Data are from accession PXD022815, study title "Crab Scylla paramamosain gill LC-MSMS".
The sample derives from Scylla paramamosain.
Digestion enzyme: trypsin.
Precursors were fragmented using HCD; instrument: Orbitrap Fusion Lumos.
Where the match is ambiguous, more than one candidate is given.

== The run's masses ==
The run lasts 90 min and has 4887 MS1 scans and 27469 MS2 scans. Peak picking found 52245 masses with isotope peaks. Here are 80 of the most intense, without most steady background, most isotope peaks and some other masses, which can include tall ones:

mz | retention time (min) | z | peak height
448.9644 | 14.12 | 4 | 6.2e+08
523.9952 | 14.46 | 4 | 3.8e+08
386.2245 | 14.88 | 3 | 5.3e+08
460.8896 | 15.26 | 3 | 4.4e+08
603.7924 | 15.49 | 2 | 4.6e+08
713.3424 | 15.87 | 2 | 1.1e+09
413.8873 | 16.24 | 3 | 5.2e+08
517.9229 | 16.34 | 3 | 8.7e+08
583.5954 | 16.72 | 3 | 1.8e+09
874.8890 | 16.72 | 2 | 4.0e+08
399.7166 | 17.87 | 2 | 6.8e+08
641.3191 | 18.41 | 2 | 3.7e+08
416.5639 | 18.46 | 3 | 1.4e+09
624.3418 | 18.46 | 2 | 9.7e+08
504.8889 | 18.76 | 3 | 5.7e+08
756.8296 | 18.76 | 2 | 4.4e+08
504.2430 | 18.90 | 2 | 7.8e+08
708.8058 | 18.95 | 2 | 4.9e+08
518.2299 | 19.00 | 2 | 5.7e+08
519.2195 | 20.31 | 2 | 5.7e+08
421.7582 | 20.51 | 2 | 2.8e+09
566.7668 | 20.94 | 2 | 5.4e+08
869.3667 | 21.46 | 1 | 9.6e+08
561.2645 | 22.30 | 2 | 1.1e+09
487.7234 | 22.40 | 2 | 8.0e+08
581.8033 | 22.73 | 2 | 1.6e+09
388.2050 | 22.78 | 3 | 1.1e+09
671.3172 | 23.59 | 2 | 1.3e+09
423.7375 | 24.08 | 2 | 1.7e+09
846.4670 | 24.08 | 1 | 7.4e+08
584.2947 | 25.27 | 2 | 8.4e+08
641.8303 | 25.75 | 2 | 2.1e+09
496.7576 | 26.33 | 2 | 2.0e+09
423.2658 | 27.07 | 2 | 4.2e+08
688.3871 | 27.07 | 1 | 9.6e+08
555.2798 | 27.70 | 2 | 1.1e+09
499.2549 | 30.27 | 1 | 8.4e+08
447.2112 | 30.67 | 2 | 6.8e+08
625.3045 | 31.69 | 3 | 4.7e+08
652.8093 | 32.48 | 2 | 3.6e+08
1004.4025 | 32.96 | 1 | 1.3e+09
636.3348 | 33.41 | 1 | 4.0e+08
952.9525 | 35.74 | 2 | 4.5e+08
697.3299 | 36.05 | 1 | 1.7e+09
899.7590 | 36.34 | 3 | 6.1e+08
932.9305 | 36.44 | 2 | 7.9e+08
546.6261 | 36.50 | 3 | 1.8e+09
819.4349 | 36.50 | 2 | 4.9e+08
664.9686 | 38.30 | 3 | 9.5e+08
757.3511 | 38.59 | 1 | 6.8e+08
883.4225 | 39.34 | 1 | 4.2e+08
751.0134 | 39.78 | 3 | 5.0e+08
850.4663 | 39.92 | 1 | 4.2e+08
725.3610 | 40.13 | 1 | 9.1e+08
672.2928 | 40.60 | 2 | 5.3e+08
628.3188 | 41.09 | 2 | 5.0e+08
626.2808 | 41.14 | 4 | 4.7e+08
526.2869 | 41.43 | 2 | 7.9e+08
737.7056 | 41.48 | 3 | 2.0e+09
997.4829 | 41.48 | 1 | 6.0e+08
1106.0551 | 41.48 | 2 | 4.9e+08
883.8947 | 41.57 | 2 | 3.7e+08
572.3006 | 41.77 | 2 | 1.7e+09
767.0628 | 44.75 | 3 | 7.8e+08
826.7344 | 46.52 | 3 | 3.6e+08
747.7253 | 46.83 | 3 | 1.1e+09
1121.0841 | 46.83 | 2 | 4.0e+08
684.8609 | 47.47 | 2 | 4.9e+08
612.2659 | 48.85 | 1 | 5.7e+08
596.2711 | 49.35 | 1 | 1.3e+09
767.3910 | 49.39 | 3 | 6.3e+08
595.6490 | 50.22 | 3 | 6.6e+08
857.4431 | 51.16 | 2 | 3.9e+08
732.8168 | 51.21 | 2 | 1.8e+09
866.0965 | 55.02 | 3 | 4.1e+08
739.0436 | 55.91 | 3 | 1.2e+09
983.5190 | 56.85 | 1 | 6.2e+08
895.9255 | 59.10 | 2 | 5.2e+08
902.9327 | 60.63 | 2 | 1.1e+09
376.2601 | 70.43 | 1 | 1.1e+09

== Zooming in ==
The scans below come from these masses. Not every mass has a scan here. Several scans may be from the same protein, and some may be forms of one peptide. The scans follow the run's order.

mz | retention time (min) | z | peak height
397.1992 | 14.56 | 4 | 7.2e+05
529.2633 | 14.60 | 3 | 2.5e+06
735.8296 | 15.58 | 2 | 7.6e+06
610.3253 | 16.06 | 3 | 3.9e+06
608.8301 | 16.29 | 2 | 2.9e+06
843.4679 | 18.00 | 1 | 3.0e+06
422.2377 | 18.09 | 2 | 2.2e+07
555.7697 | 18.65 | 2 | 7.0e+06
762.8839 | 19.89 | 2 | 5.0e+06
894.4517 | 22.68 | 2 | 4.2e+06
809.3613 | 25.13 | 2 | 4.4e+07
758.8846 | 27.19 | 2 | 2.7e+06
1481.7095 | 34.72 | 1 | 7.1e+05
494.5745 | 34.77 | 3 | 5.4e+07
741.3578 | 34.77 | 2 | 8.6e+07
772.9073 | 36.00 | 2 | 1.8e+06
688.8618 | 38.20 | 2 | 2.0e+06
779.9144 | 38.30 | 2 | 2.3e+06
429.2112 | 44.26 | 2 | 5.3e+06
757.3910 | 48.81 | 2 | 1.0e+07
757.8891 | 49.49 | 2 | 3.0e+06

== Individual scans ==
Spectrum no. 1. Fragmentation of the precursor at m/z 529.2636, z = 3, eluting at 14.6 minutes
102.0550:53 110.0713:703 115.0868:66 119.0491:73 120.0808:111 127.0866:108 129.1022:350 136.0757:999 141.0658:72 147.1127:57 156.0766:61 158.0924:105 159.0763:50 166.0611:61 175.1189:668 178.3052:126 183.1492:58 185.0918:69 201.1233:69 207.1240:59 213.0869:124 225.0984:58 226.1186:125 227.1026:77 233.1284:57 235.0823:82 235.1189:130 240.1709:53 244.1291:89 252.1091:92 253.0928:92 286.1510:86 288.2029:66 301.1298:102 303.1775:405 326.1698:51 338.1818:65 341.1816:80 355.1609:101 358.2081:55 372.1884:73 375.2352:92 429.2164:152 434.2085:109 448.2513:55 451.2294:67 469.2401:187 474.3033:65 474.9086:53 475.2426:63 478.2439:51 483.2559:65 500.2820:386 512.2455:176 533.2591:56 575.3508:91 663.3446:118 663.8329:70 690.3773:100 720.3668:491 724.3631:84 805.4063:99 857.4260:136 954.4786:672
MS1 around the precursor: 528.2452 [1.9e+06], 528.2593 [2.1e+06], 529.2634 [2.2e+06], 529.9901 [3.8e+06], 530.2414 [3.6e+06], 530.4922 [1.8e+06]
Interpretation: YPDKQPHGYPLDR (99%)
Assignments: 110.0713 (imm(H)) | 136.0757 (imm(Y)) | 158.0924 (y1-NH3) | 175.1189 (y1) | 185.0918 (int(PD-CO)) | 207.1240 (int(PH-CO)) | 213.0869 (int(PD)) | 226.1186 (int(QP)) | 233.1284 (a2) | 235.1189 (int(PH)) | 244.1291 (int(DK)) | 326.1698 (int(PLD)) | 341.1816 (int(PDK)) | 372.1884 (int(DKQ)) | 429.2164 (y7^2+) | 469.2401 (int(PDKQ)) | 474.9086 (y12^3+) | 475.2426 (y12^3+ isotope) | 483.2559 (y4-NH3) | 500.2820 (y4) | 533.2591 (y9-NH3^2+) | 663.3446 (y5) | 720.3668 (y6) | 857.4260 (y7) | 954.4786 (y8)

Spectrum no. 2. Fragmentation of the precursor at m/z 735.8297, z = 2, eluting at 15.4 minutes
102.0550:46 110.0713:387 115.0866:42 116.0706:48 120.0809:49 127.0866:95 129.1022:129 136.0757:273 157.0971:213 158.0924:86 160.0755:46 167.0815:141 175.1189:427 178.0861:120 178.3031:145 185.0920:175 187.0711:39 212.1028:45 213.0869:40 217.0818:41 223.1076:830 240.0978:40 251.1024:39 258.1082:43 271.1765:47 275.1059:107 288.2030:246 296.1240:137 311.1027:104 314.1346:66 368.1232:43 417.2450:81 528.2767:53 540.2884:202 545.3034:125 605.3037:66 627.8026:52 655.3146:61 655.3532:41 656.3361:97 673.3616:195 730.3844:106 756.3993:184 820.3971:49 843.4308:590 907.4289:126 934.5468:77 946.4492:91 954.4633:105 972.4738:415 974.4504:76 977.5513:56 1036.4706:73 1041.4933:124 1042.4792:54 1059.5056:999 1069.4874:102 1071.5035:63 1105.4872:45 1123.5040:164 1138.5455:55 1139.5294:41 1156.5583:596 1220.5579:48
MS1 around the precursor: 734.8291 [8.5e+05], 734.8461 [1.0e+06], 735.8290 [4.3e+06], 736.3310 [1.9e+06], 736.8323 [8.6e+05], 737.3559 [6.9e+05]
Interpretation: SYPSESM(+15.99)QQELR (99%)
Assignments: 102.0550 (imm(E)) | 136.0757 (imm(Y)) | 158.0924 (y1-NH3) | 175.1189 (y1) | 223.1076 (a2) | 251.1024 (b2) | 271.1765 (y2-NH3) | 288.2030 (y2) | 296.1240 (int(PSE-H2O)) | 314.1346 (int(PSE)) | 417.2450 (y3) | 528.2767 (y4-NH3) | 545.3034 (y4) | 655.3532 (y5-H2O) | 656.3361 (y5-NH3) | 673.3616 (y5) | 756.3993 (y6-CH4SO) | 820.3971 (y6) | 843.4308 (y7-CH4SO) | 907.4289 (y7) | 972.4738 (y8-CH4SO) | 1036.4706 (y8) | 1059.5056 (y9-CH4SO) | 1105.4872 (y9-H2O) | 1123.5040 (y9) | 1156.5583 (y10-CH4SO) | 1220.5579 (y10)

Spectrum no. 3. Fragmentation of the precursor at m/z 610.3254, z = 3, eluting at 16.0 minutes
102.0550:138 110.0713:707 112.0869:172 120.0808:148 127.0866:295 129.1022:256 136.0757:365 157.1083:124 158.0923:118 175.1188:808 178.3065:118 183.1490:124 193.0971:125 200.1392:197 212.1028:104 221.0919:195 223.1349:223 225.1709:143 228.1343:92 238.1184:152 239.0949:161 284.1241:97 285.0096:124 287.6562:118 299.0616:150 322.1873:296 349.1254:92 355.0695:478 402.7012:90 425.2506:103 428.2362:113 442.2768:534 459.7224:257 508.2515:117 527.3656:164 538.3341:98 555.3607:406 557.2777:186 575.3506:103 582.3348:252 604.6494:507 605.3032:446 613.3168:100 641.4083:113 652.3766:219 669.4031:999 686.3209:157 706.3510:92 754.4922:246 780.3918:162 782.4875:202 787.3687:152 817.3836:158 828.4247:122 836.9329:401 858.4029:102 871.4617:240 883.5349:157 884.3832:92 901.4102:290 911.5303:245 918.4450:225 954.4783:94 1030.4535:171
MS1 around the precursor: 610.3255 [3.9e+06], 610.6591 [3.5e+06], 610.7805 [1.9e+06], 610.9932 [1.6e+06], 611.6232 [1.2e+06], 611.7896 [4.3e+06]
Interpretation: RLTAINLENTEENRR (99%)
Assignments: 102.0550 (imm(E)) | 112.0869 (imm(R-NH3)) | 127.0866 (b2-NH3^2+) | 157.1083 (y1-H2O) | 158.0923 (y1-NH3) | 175.1188 (y1) | 200.1392 (int(IN-CO)) | 223.1349 (y3^2+) | 228.1343 (int(IN)) | 287.6562 (y4^2+) | 402.7012 (y6^2+) | 425.2506 (b4-NH3) | 428.2362 (y3-NH3) | 442.2768 (b4) | 459.7224 (y7^2+) | 527.3656 (a5) | 538.3341 (b5-NH3) | 555.3607 (b5) | 557.2777 (y4-NH3) | 604.6494 (p-NH3^3+) | 641.4083 (a6) | 652.3766 (b6-NH3) | 669.4031 (b6) | 686.3209 (y5-NH3) | 754.4922 (a7) | 780.3918 (y13^2+) | 782.4875 (b7) | 787.3687 (y6-NH3) | 828.4247 (y14-NH3^2+) | 836.9329 (y14^2+) | 883.5349 (a8) | 901.4102 (y7-NH3) | 911.5303 (b8) | 918.4450 (y7) | 1030.4535 (y8-NH3)

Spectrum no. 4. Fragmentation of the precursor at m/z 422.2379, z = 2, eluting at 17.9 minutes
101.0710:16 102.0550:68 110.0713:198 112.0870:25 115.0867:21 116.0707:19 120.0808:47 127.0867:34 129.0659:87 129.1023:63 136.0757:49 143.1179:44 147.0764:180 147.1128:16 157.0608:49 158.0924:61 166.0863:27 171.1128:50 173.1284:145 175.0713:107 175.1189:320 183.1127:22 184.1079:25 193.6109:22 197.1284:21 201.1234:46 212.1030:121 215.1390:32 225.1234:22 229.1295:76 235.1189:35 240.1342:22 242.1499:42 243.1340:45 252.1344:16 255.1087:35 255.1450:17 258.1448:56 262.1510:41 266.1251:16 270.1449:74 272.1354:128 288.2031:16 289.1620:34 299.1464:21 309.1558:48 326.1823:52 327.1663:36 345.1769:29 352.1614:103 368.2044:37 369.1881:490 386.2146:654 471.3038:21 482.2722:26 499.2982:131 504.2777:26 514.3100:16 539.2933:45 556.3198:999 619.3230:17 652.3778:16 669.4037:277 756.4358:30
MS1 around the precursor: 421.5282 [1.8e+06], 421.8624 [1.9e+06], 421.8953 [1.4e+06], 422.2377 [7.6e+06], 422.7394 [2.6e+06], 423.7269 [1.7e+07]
Interpretation: SSLGLPNR (99%)
Assignments: 112.0870 (imm(R-NH3)) | 143.1179 (int(LG-CO)) | 147.0764 (a2) | 157.0608 (b2-H2O) | 158.0924 (y1-NH3) | 171.1128 (int(LG)) | 173.1284 (int(SL-CO)) | 175.0713 (b2) | 175.1189 (y1) | 183.1127 (int(SL-H2O)) | 184.1079 (int(PN-CO)) | 201.1234 (int(SL)) | 212.1030 (int(PN)) | 240.1342 (int(SLG-H2O)) | 258.1448 (int(SLG)) | 270.1449 (b3-H2O) | 272.1354 (y2-NH3) | 289.1620 (y2) | 327.1663 (b4-H2O) | 345.1769 (b4) | 368.2044 (y3-H2O) | 369.1881 (y3-NH3) | 386.2146 (y3) | 482.2722 (y4-NH3) | 499.2982 (y4) | 539.2933 (y5-NH3) | 556.3198 (y5) | 652.3778 (y6-NH3) | 669.4037 (y6) | 756.4358 (y7)

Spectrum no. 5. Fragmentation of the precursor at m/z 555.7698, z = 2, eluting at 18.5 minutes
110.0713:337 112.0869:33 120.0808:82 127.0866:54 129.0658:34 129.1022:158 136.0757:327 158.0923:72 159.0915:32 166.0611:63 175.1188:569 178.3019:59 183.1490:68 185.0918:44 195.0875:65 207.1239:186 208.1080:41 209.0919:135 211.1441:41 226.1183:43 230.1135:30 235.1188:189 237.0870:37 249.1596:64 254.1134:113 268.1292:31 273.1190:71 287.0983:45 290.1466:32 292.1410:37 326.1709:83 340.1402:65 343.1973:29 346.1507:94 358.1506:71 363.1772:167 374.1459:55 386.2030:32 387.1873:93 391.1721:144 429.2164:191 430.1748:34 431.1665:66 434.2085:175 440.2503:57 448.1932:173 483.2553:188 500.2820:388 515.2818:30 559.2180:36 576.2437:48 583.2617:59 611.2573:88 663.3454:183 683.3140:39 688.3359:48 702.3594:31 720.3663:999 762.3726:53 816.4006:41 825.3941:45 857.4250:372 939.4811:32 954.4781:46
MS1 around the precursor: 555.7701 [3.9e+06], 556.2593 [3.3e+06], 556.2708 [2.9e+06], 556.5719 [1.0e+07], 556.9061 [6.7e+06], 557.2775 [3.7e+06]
Relative to scan 1, the neutral mass is about 475.24 Da lighter. The peaks in common include scan 1's y1, y4, y5, y6, y7, y7^2+ and y8.
Interpretation: (+27.99)-QPHGYPLDR (90%)
Assignments: 110.0713 (imm(H)) | 112.0869 (imm(R-NH3)) | 129.0658 (a1) | 136.0757 (imm(Y)) | 158.0923 (y1-NH3) | 175.1188 (y1) | 183.1490 (int(PL-CO)) | 195.0875 (int(HG)) | 207.1239 (int(PH-CO)) | 211.1441 (int(PL)) | 226.1183 (a2) | 235.1188 (int(PH)) | 237.0870 (b2-NH3) | 254.1134 (b2) | 273.1190 (y2-NH3) | 290.1466 (y2) | 292.1410 (int(PHG)) | 326.1709 (int(PLD)) | 358.1506 (int(HGY)) | 363.1772 (a3) | 374.1459 (b3-NH3) | 386.2030 (y3-NH3) | 391.1721 (b3) | 429.2164 (y7^2+) | 431.1665 (b4-NH3) | 448.1932 (b4) | 483.2553 (y4-NH3) | 500.2820 (y4) | 583.2617 (a5) | 611.2573 (b5) | 663.3454 (y5) | 702.3594 (y6-H2O) | 720.3663 (y6) | 857.4250 (y7) | 954.4781 (y8)

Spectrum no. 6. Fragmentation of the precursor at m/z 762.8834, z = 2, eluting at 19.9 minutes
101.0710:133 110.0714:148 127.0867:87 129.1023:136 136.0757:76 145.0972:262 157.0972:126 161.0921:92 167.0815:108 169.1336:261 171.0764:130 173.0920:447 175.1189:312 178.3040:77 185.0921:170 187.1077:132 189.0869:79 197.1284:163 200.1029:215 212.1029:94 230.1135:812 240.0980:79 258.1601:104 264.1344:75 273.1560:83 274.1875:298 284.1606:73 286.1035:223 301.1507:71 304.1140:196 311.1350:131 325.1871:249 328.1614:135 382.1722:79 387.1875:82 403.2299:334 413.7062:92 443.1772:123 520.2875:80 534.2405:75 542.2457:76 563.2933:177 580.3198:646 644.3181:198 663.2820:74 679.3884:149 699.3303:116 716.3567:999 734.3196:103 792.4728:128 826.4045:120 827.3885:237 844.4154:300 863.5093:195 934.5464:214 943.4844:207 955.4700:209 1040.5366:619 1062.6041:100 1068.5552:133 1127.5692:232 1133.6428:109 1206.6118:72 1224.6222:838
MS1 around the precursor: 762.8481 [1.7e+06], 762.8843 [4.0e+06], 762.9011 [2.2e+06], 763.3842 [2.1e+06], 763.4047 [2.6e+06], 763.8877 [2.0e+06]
Interpretation: TAGAPSPVQPTDEVR (99%)
Assignments: 101.0710 (imm(Q)) | 145.0972 (a2) | 157.0972 (int(PS-CO)) | 167.0815 (int(PS-H2O)) | 169.1336 (int(PV-CO)) | 173.0920 (b2) | 175.1189 (y1) | 185.0921 (int(PS)) | 197.1284 (int(PV)) | 200.1029 (int(AGA)) | 212.1029 (b3-H2O) | 230.1135 (b3) | 273.1560 (a4) | 274.1875 (y2) | 284.1606 (int(SPV)) | 301.1507 (b4) | 325.1871 (int(PVQ)) | 403.2299 (y3) | 413.7062 (y7-H2O^2+) | 443.1772 (int(PTDE)) | 542.2457 (int(PTDEV)) | 699.3303 (y6-NH3) | 716.3567 (y6) | 826.4045 (y7-H2O) | 827.3885 (y7-NH3) | 844.4154 (y7) | 943.4844 (y8) | 1040.5366 (y9) | 1127.5692 (y10) | 1206.6118 (y11-H2O) | 1224.6222 (y11)

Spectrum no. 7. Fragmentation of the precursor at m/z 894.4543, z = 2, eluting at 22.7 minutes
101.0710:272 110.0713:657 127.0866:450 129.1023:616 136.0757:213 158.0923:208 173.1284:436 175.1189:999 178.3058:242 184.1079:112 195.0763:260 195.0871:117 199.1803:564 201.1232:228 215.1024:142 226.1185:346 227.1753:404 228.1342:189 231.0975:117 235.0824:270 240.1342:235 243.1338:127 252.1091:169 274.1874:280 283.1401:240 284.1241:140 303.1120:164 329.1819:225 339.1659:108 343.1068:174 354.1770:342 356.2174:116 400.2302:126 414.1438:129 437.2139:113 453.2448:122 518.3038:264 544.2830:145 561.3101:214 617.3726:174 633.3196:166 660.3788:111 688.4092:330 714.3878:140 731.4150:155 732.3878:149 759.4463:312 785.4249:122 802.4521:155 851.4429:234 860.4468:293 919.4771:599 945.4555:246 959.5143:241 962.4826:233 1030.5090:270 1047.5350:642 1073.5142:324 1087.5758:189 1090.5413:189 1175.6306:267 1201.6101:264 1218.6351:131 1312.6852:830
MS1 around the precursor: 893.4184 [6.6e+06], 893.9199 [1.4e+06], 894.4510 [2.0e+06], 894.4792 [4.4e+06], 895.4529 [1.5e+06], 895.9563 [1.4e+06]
Interpretation: TVQM(+15.99)PQQVQVTEEVR (99%)
Assignments: 101.0710 (imm(Q)) | 158.0923 (y1-NH3) | 173.1284 (a2) | 175.1189 (y1) | 201.1232 (b2) | 274.1874 (y2) | 329.1819 (b3) | 354.1770 (int(PQQ)) | 453.2448 (int(PQQV)) | 633.3196 (y5) | 732.3878 (y6) | 860.4468 (y7) | 959.5143 (y8) | 1087.5758 (y9) | 1312.6852 (y11)

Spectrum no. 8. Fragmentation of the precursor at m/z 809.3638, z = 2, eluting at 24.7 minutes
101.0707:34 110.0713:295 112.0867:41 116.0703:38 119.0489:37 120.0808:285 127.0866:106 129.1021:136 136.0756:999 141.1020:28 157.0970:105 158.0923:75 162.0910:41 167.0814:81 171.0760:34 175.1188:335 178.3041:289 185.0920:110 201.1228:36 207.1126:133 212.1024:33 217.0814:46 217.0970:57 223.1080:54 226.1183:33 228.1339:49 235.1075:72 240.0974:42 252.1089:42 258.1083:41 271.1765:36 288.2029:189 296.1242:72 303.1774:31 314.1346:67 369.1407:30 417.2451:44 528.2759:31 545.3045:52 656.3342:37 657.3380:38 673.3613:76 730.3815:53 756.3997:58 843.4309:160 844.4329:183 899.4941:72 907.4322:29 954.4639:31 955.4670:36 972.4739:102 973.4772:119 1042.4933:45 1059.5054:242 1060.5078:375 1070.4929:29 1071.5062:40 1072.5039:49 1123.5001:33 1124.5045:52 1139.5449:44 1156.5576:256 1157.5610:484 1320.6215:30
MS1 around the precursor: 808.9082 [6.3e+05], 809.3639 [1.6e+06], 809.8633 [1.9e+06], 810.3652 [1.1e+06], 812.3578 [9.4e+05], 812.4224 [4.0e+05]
Against scan 2, this peptide measures about 147.07 Da heavier. Shared peaks include that scan's y1, y2, y3, y4, y5, y7 and y9.
Interpretation: FSYPSESM(+15.99)QQELR (99%)
Assignments: 101.0707 (imm(Q)) | 112.0867 (imm(R-NH3)) | 120.0808 (imm(F)) | 136.0756 (imm(Y)) | 158.0923 (y1-NH3) | 175.1188 (y1) | 207.1126 (a2) | 217.0970 (b2-H2O) | 235.1075 (b2) | 271.1765 (y2-NH3) | 288.2029 (y2) | 296.1242 (int(PSE-H2O)) | 314.1346 (int(PSE)) | 417.2451 (y3) | 528.2759 (y4-NH3) | 545.3045 (y4) | 656.3342 (y5-NH3) | 673.3613 (y5) | 756.3997 (y6-CH4SO) | 843.4309 (y7-CH4SO) | 907.4322 (y7) | 972.4739 (y8-CH4SO) | 973.4772 (y8-CH4SO isotope) | 1059.5054 (y9-CH4SO) | 1123.5001 (y9) | 1156.5576 (y10-CH4SO)

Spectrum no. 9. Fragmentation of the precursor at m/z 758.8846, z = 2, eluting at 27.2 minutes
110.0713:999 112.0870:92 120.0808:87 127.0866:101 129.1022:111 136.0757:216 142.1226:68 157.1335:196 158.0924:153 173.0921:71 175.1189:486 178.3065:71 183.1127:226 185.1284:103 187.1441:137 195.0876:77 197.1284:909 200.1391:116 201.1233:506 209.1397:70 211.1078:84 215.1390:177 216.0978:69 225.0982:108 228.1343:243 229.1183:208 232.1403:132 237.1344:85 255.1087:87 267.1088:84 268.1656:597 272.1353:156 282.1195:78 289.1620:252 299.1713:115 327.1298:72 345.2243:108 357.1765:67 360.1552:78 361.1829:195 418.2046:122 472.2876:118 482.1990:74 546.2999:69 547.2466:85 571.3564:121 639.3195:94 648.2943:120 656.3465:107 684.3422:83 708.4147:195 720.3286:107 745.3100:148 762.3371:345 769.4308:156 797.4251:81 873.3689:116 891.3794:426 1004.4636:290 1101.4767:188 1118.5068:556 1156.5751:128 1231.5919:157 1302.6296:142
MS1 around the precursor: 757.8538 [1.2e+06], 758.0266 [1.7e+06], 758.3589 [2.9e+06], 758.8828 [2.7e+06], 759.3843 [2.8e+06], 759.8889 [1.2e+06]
Interpretation: LTAINLENTEENR (99%)
Assignments: 112.0870 (imm(R-NH3)) | 157.1335 (int(AI-CO)) | 158.0924 (y1-NH3) | 173.0921 (int(TA)) | 175.1189 (y1) | 185.1284 (int(AI)) | 187.1441 (a2) | 197.1284 (b2-H2O) | 200.1391 (int(IN-CO)) | 215.1390 (b2) | 216.0978 (int(NT)) | 228.1343 (int(IN)) | 268.1656 (b3-H2O) | 272.1353 (y2-NH3) | 289.1620 (y2) | 299.1713 (int(AIN)) | 357.1765 (int(NLE)) | 418.2046 (y3) | 547.2466 (y4) | 648.2943 (y5) | 745.3100 (y6-NH3) | 762.3371 (y6) | 873.3689 (y7-H2O) | 891.3794 (y7) | 1004.4636 (y8) | 1101.4767 (y9-NH3) | 1118.5068 (y9) | 1231.5919 (y10) | 1302.6296 (y11)

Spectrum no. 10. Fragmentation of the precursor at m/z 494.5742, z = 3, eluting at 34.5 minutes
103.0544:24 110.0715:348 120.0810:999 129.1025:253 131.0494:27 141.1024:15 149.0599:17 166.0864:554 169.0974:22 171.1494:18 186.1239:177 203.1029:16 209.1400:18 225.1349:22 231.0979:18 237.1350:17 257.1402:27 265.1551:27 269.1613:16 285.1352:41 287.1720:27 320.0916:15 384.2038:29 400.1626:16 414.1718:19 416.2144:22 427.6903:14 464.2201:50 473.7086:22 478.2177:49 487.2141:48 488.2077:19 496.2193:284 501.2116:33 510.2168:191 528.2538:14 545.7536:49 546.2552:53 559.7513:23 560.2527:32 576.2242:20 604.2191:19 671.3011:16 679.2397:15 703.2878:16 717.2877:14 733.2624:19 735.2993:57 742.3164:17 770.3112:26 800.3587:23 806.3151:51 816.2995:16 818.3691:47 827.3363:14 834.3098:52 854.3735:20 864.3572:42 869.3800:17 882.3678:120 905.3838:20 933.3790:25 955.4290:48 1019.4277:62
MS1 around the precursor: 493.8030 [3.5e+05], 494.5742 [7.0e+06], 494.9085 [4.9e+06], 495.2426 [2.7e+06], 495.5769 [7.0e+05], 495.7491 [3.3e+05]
Interpretation: GKTEGM(+15.99)DFHVVVF (99%)
Assignments: 110.0715 (imm(H)) | 120.0810 (imm(F)) | 166.0864 (y1) | 169.0974 (b2-NH3) | 186.1239 (b2) | 203.1029 (int(TE-CO)) | 209.1400 (int(HV-CO)) | 231.0979 (int(TE)) | 237.1350 (int(HV)) | 257.1402 (int(FH-CO)) | 265.1551 (y2) | 269.1613 (b3-H2O) | 285.1352 (int(FH)) | 287.1720 (b3) | 320.0916 (int(GM(+15.99)D)) | 384.2038 (int(FHV)) | 400.1626 (int(DFH)) | 416.2144 (b4) | 501.2116 (b9-H2O^2+) | 510.2168 (b9^2+) | 559.7513 (b10^2+) | 671.3011 (b7-CH4SO) | 717.2877 (b7-H2O) | 735.2993 (b7) | 818.3691 (b8-CH4SO) | 854.3735 (a8) | 864.3572 (b8-H2O) | 882.3678 (b8) | 955.4290 (b9-CH4SO) | 1019.4277 (b9)

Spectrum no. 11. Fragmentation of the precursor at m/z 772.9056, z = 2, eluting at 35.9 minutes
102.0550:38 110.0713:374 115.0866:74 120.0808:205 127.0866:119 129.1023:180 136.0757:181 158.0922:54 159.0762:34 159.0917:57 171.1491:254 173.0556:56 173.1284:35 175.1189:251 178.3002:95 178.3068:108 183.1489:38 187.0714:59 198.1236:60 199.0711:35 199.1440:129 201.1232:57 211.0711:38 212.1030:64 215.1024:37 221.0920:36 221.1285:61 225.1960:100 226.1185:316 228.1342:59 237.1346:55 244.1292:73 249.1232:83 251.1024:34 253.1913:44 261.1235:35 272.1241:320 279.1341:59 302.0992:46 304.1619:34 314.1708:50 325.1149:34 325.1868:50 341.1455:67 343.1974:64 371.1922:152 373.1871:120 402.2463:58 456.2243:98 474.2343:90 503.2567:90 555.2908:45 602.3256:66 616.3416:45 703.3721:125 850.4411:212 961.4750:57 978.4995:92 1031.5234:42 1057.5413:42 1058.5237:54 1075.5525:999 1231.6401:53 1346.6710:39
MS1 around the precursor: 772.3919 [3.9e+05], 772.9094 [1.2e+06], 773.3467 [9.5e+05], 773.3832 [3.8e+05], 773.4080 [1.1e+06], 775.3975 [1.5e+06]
Interpretation: VVDGVPQFTVAQER (99%)
Assignments: 102.0550 (imm(E)) | 120.0808 (imm(F)) | 158.0922 (y1-NH3) | 171.1491 (a2) | 173.0556 (int(DG)) | 173.1284 (int(TV-CO)) | 175.1189 (y1) | 198.1236 (int(PQ-CO)) | 199.1440 (b2) | 201.1232 (int(TV)) | 215.1024 (int(VD)) | 221.1285 (int(FT-CO)) | 226.1185 (int(PQ)) | 249.1232 (int(FT)) | 272.1241 (int(VDG)) | 304.1619 (y2) | 314.1708 (b3) | 325.1868 (int(VPQ)) | 343.1974 (a4) | 371.1922 (b4) | 373.1871 (int(PQF)) | 474.2343 (int(PQFT)) | 503.2567 (y4) | 602.3256 (y5) | 703.3721 (y6) | 850.4411 (y7) | 961.4750 (y8-NH3) | 978.4995 (y8) | 1057.5413 (y9-H2O) | 1058.5237 (y9-NH3) | 1075.5525 (y9) | 1231.6401 (y11) | 1346.6710 (y12)

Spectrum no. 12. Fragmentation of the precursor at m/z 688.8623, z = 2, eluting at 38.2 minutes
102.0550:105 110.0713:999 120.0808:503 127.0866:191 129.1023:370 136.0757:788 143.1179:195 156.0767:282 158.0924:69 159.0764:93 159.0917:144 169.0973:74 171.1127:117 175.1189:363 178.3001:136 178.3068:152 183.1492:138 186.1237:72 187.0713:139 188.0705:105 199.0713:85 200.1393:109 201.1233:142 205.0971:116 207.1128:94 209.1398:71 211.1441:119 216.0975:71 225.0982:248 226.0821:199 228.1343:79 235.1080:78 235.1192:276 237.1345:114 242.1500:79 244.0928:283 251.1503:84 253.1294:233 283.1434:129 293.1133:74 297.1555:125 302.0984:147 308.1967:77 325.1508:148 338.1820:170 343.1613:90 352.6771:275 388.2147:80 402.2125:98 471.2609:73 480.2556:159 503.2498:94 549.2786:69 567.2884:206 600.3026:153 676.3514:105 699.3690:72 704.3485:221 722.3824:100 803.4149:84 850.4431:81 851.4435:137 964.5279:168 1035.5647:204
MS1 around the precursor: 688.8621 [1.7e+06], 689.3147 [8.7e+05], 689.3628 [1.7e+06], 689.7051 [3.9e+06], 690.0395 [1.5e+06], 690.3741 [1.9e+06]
Interpretation: ENVALQLEAAYR (99%)
Assignments: 102.0550 (a1) | 136.0757 (imm(Y)) | 158.0924 (y1-NH3) | 175.1189 (y1) | 216.0975 (a2) | 226.0821 (b2-H2O) | 244.0928 (b2) | 325.1508 (b3-H2O) | 338.1820 (y2) | 343.1613 (b3) | 480.2556 (y4) | 722.3824 (y6) | 850.4431 (y7)

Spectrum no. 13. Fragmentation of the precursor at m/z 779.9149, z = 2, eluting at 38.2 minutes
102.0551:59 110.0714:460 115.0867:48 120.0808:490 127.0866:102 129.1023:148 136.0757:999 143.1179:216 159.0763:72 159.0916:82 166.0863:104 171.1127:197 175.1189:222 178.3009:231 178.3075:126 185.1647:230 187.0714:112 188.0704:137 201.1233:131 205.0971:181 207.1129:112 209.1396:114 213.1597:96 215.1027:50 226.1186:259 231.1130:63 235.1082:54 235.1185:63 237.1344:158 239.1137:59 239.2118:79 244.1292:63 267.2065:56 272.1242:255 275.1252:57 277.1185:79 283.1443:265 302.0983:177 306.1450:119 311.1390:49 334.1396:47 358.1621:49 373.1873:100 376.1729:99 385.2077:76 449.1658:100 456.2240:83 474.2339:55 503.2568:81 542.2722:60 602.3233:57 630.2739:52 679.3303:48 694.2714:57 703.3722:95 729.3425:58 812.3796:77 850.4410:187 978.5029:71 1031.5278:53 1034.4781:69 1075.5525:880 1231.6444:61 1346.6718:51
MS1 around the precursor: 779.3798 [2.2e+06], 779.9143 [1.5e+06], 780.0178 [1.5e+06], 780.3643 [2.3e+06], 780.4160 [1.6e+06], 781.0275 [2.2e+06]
Interpretation: IVDGVPQFTVAQER (99%)
Assignments: 102.0551 (imm(E)) | 120.0808 (imm(F)) | 175.1189 (y1) | 185.1647 (a2) | 213.1597 (b2) | 272.1242 (int(VDG)) | 373.1873 (int(PQF)) | 385.2077 (b4) | 474.2339 (int(PQFT)) | 503.2568 (y4) | 602.3233 (y5) | 703.3722 (y6) | 850.4410 (y7) | 978.5029 (y8) | 1075.5525 (y9) | 1231.6444 (y11) | 1346.6718 (y12)

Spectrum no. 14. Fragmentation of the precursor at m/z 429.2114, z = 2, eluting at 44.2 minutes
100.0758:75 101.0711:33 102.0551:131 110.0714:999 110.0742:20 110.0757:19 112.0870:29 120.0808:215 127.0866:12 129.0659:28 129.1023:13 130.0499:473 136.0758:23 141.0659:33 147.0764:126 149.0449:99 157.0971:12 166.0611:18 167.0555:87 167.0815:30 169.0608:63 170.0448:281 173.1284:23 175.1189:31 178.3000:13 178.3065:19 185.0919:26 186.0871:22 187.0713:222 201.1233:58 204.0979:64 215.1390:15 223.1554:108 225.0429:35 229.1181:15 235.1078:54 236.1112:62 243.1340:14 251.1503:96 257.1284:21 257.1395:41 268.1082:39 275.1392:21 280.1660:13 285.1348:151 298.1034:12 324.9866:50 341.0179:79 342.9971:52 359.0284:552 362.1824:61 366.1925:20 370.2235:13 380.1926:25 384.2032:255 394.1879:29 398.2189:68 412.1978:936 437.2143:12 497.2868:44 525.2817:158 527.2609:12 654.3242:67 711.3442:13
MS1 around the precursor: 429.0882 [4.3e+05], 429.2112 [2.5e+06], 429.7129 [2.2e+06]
Interpretation: (+27.99)-VFHIEGQ (90%)
Assignments: 100.0758 (a1) | 101.0711 (imm(Q)) | 102.0551 (imm(E)) | 110.0714 (imm(H)) | 120.0808 (imm(F)) | 129.0659 (y1-H2O) | 130.0499 (y1-NH3) | 147.0764 (y1) | 186.0871 (y2-H2O) | 187.0713 (y2-NH3) | 204.0979 (y2) | 215.1390 (int(IE-CO)) | 223.1554 (int(HI-CO)) | 243.1340 (int(IE)) | 251.1503 (int(HI)) | 257.1284 (b2-H2O) | 257.1395 (int(FH-CO)) | 275.1392 (b2) | 285.1348 (int(FH)) | 362.1824 (int(HIE-H2O)) | 380.1926 (int(HIE)) | 384.2032 (a3) | 394.1879 (b3-H2O) | 398.2189 (int(FHI)) | 412.1978 (b3) | 437.2143 (int(HIEG)) | 497.2868 (a4) | 525.2817 (b4) | 527.2609 (int(FHIE)) | 654.3242 (b5) | 711.3442 (b6)

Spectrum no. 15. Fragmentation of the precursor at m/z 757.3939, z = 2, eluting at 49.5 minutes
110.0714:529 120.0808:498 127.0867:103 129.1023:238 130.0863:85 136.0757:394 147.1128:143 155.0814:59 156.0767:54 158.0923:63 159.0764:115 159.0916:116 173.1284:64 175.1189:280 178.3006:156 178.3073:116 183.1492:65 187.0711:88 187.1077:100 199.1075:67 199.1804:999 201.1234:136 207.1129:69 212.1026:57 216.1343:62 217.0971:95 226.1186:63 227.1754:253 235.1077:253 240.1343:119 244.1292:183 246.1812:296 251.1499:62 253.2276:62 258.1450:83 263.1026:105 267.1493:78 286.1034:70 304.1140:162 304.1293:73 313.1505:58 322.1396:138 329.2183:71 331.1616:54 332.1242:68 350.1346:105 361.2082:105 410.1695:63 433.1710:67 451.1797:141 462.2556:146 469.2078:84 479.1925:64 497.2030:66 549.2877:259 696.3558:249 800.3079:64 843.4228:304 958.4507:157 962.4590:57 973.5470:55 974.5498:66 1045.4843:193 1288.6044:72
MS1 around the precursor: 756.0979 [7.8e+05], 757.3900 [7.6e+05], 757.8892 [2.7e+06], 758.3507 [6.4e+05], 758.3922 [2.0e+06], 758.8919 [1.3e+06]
Interpretation: IISGVSNFFSTDVK (90%)
Assignments: 120.0808 (imm(F)) | 129.1023 (y1-H2O) | 130.0863 (y1-NH3) | 147.1128 (y1) | 199.1804 (a2) | 226.1186 (int(SGV-H2O)) | 227.1754 (b2) | 240.1343 (int(ISG-H2O)) | 244.1292 (int(SGV)) | 246.1812 (y2) | 258.1450 (int(ISG)) | 286.1034 (int(STD-H2O)) | 304.1140 (int(STD)) | 331.1616 (int(SGVS)) | 361.2082 (y3) | 451.1797 (int(FSTD)) | 462.2556 (y4) | 549.2877 (y5) | 696.3558 (y6) | 843.4228 (y7)

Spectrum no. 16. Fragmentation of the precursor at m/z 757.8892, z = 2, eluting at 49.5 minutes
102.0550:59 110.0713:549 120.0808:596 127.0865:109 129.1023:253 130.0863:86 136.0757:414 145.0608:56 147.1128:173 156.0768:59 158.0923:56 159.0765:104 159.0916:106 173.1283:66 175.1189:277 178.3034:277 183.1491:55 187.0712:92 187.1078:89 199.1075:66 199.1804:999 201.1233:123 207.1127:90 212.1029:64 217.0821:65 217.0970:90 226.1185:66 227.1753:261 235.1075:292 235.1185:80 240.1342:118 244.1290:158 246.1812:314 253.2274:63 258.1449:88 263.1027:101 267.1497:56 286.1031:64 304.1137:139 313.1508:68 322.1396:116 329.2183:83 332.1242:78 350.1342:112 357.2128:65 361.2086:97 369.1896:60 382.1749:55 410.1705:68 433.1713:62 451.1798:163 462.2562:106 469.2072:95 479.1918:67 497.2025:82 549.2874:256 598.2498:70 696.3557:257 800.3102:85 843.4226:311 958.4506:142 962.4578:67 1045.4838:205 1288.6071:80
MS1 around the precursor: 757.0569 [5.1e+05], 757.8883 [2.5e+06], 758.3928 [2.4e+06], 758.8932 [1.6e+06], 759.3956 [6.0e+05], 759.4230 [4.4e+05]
Compared with scan 15, the neutral mass is about 0.99 Da heavier. The peaks in common include scan 15's b2, y1, y2, y3, y4, y5, y6 and y7.
Interpretation: IISGVSN(+0.98)FFSTDVK (99%)
Assignments: 120.0808 (imm(F)) | 129.1023 (y1-H2O) | 130.0863 (y1-NH3) | 145.0608 (int(SG)) | 147.1128 (y1) | 173.1283 (int(IS-CO)) | 187.1078 (int(VS)) | 199.1804 (a2) | 201.1233 (int(IS)) | 207.1127 (int(FS-CO)) | 217.0821 (int(TD)) | 217.0970 (int(FS-H2O)) | 226.1185 (int(SGV-H2O)) | 227.1753 (b2) | 235.1075 (int(FS)) | 240.1342 (int(ISG-H2O)) | 244.1290 (int(SGV)) | 246.1812 (y2) | 258.1449 (int(ISG)) | 263.1027 (int(N(+0.98)F)) | 286.1031 (int(STD-H2O)) | 304.1137 (int(STD)) | 332.1242 (int(SN(+0.98)F-H2O)) | 350.1342 (int(SN(+0.98)F)) | 357.2128 (int(ISGV)) | 361.2086 (y3) | 382.1749 (int(FFS)) | 410.1705 (int(N(+0.98)FF)) | 451.1798 (int(FSTD)) | 462.2562 (y4) | 497.2025 (int(SN(+0.98)FF)) | 549.2874 (y5) | 696.3557 (y6) | 843.4226 (y7) | 958.4506 (y8) | 1045.4838 (y9) | 1288.6071 (y12)

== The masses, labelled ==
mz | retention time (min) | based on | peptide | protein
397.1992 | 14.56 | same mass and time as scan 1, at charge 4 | YPDKQPHGYPLDR | Hemocyanin subunit 1 (A0A0U1ZVT9)
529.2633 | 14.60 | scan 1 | YPDKQPHGYPLDR | Hemocyanin subunit 1 (A0A0U1ZVT9)
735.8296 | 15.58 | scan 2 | SYPSESM(+15.99)QQELR | Fructose-bisphosphate aldolase (A0AAW0UYP4)
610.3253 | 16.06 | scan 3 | RLTAINLENTEENRR | Fructose-bisphosphate aldolase (A0AAW0UYP4)
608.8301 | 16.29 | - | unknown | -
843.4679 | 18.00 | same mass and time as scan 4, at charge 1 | SSLGLPNR | Hemocyanin subunit 1 (A0A0U1ZVT9)
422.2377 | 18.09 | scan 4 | SSLGLPNR | Hemocyanin subunit 1 (A0A0U1ZVT9)
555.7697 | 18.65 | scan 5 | (+27.99)-QPHGYPLDR | Hemocyanin subunit 1 (A0A0U1ZVT9)
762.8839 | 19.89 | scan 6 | TAGAPSPVQPTDEVR | Uncharacterized protein (A0AAW0TKJ5)
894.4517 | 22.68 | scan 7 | TVQM(+15.99)PQQVQVTEEVR | Uncharacterized protein (A0AAW0TKJ5)
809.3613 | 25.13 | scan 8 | FSYPSESM(+15.99)QQELR | Fructose-bisphosphate aldolase (A0AAW0UYP4)
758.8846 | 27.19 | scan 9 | LTAINLENTEENR | Fructose-bisphosphate aldolase (A0AAW0UYP4)
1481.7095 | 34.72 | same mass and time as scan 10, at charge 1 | GKTEGM(+15.99)DFHVVVF | Hemocyanin subunit 1 (A0A0U1ZVT9)
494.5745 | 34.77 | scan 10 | GKTEGM(+15.99)DFHVVVF | Hemocyanin subunit 1 (A0A0U1ZVT9)
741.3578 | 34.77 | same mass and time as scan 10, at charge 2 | GKTEGM(+15.99)DFHVVVF | Hemocyanin subunit 1 (A0A0U1ZVT9)
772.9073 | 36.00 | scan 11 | VVDGVPQFTVAQER | Uncharacterized protein (A0AAW0TKJ5)
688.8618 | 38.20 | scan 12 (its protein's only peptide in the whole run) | ENVALQLEAAYR | ATP synthase subunit b (A0AAW0TA60) (rests on one peptide)
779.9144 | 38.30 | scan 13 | IVDGVPQFTVAQER | Uncharacterized protein (A0AAW0TKJ5)
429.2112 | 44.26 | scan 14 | (+27.99)-VFHIEGQ | Hemocyanin subunit 1 (A0A0U1ZVT9)
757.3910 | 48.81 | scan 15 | IISGVSNFFSTDVK | Hemocyanin subunit 1 (A0A0U1ZVT9)
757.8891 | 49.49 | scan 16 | IISGVSN(+0.98)FFSTDVK | Hemocyanin subunit 1 (A0A0U1ZVT9)

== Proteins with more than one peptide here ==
- Scans 1, 4, 5, 10, 14, 15 and 16: 6 peptides of Hemocyanin subunit 1 (A0A0U1ZVT9). These scans cover residues 583-590, 596-608, 637-649 and 656-676 of its 676 residues.
- Scans 2, 3, 8 and 9: 4 peptides of Fructose-bisphosphate aldolase (O3P69_001657, A0AAW0UYP4). These scans cover residues 5-17 and 43-57 of its 363 residues.
- Scans 6, 7, 11 and 13: 4 peptides of Uncharacterized protein (O3P69_020269, A0AAW0TKJ5). These scans cover residues 222-236, 301-315, 353-366 and 1096-1109 of its 1414 residues.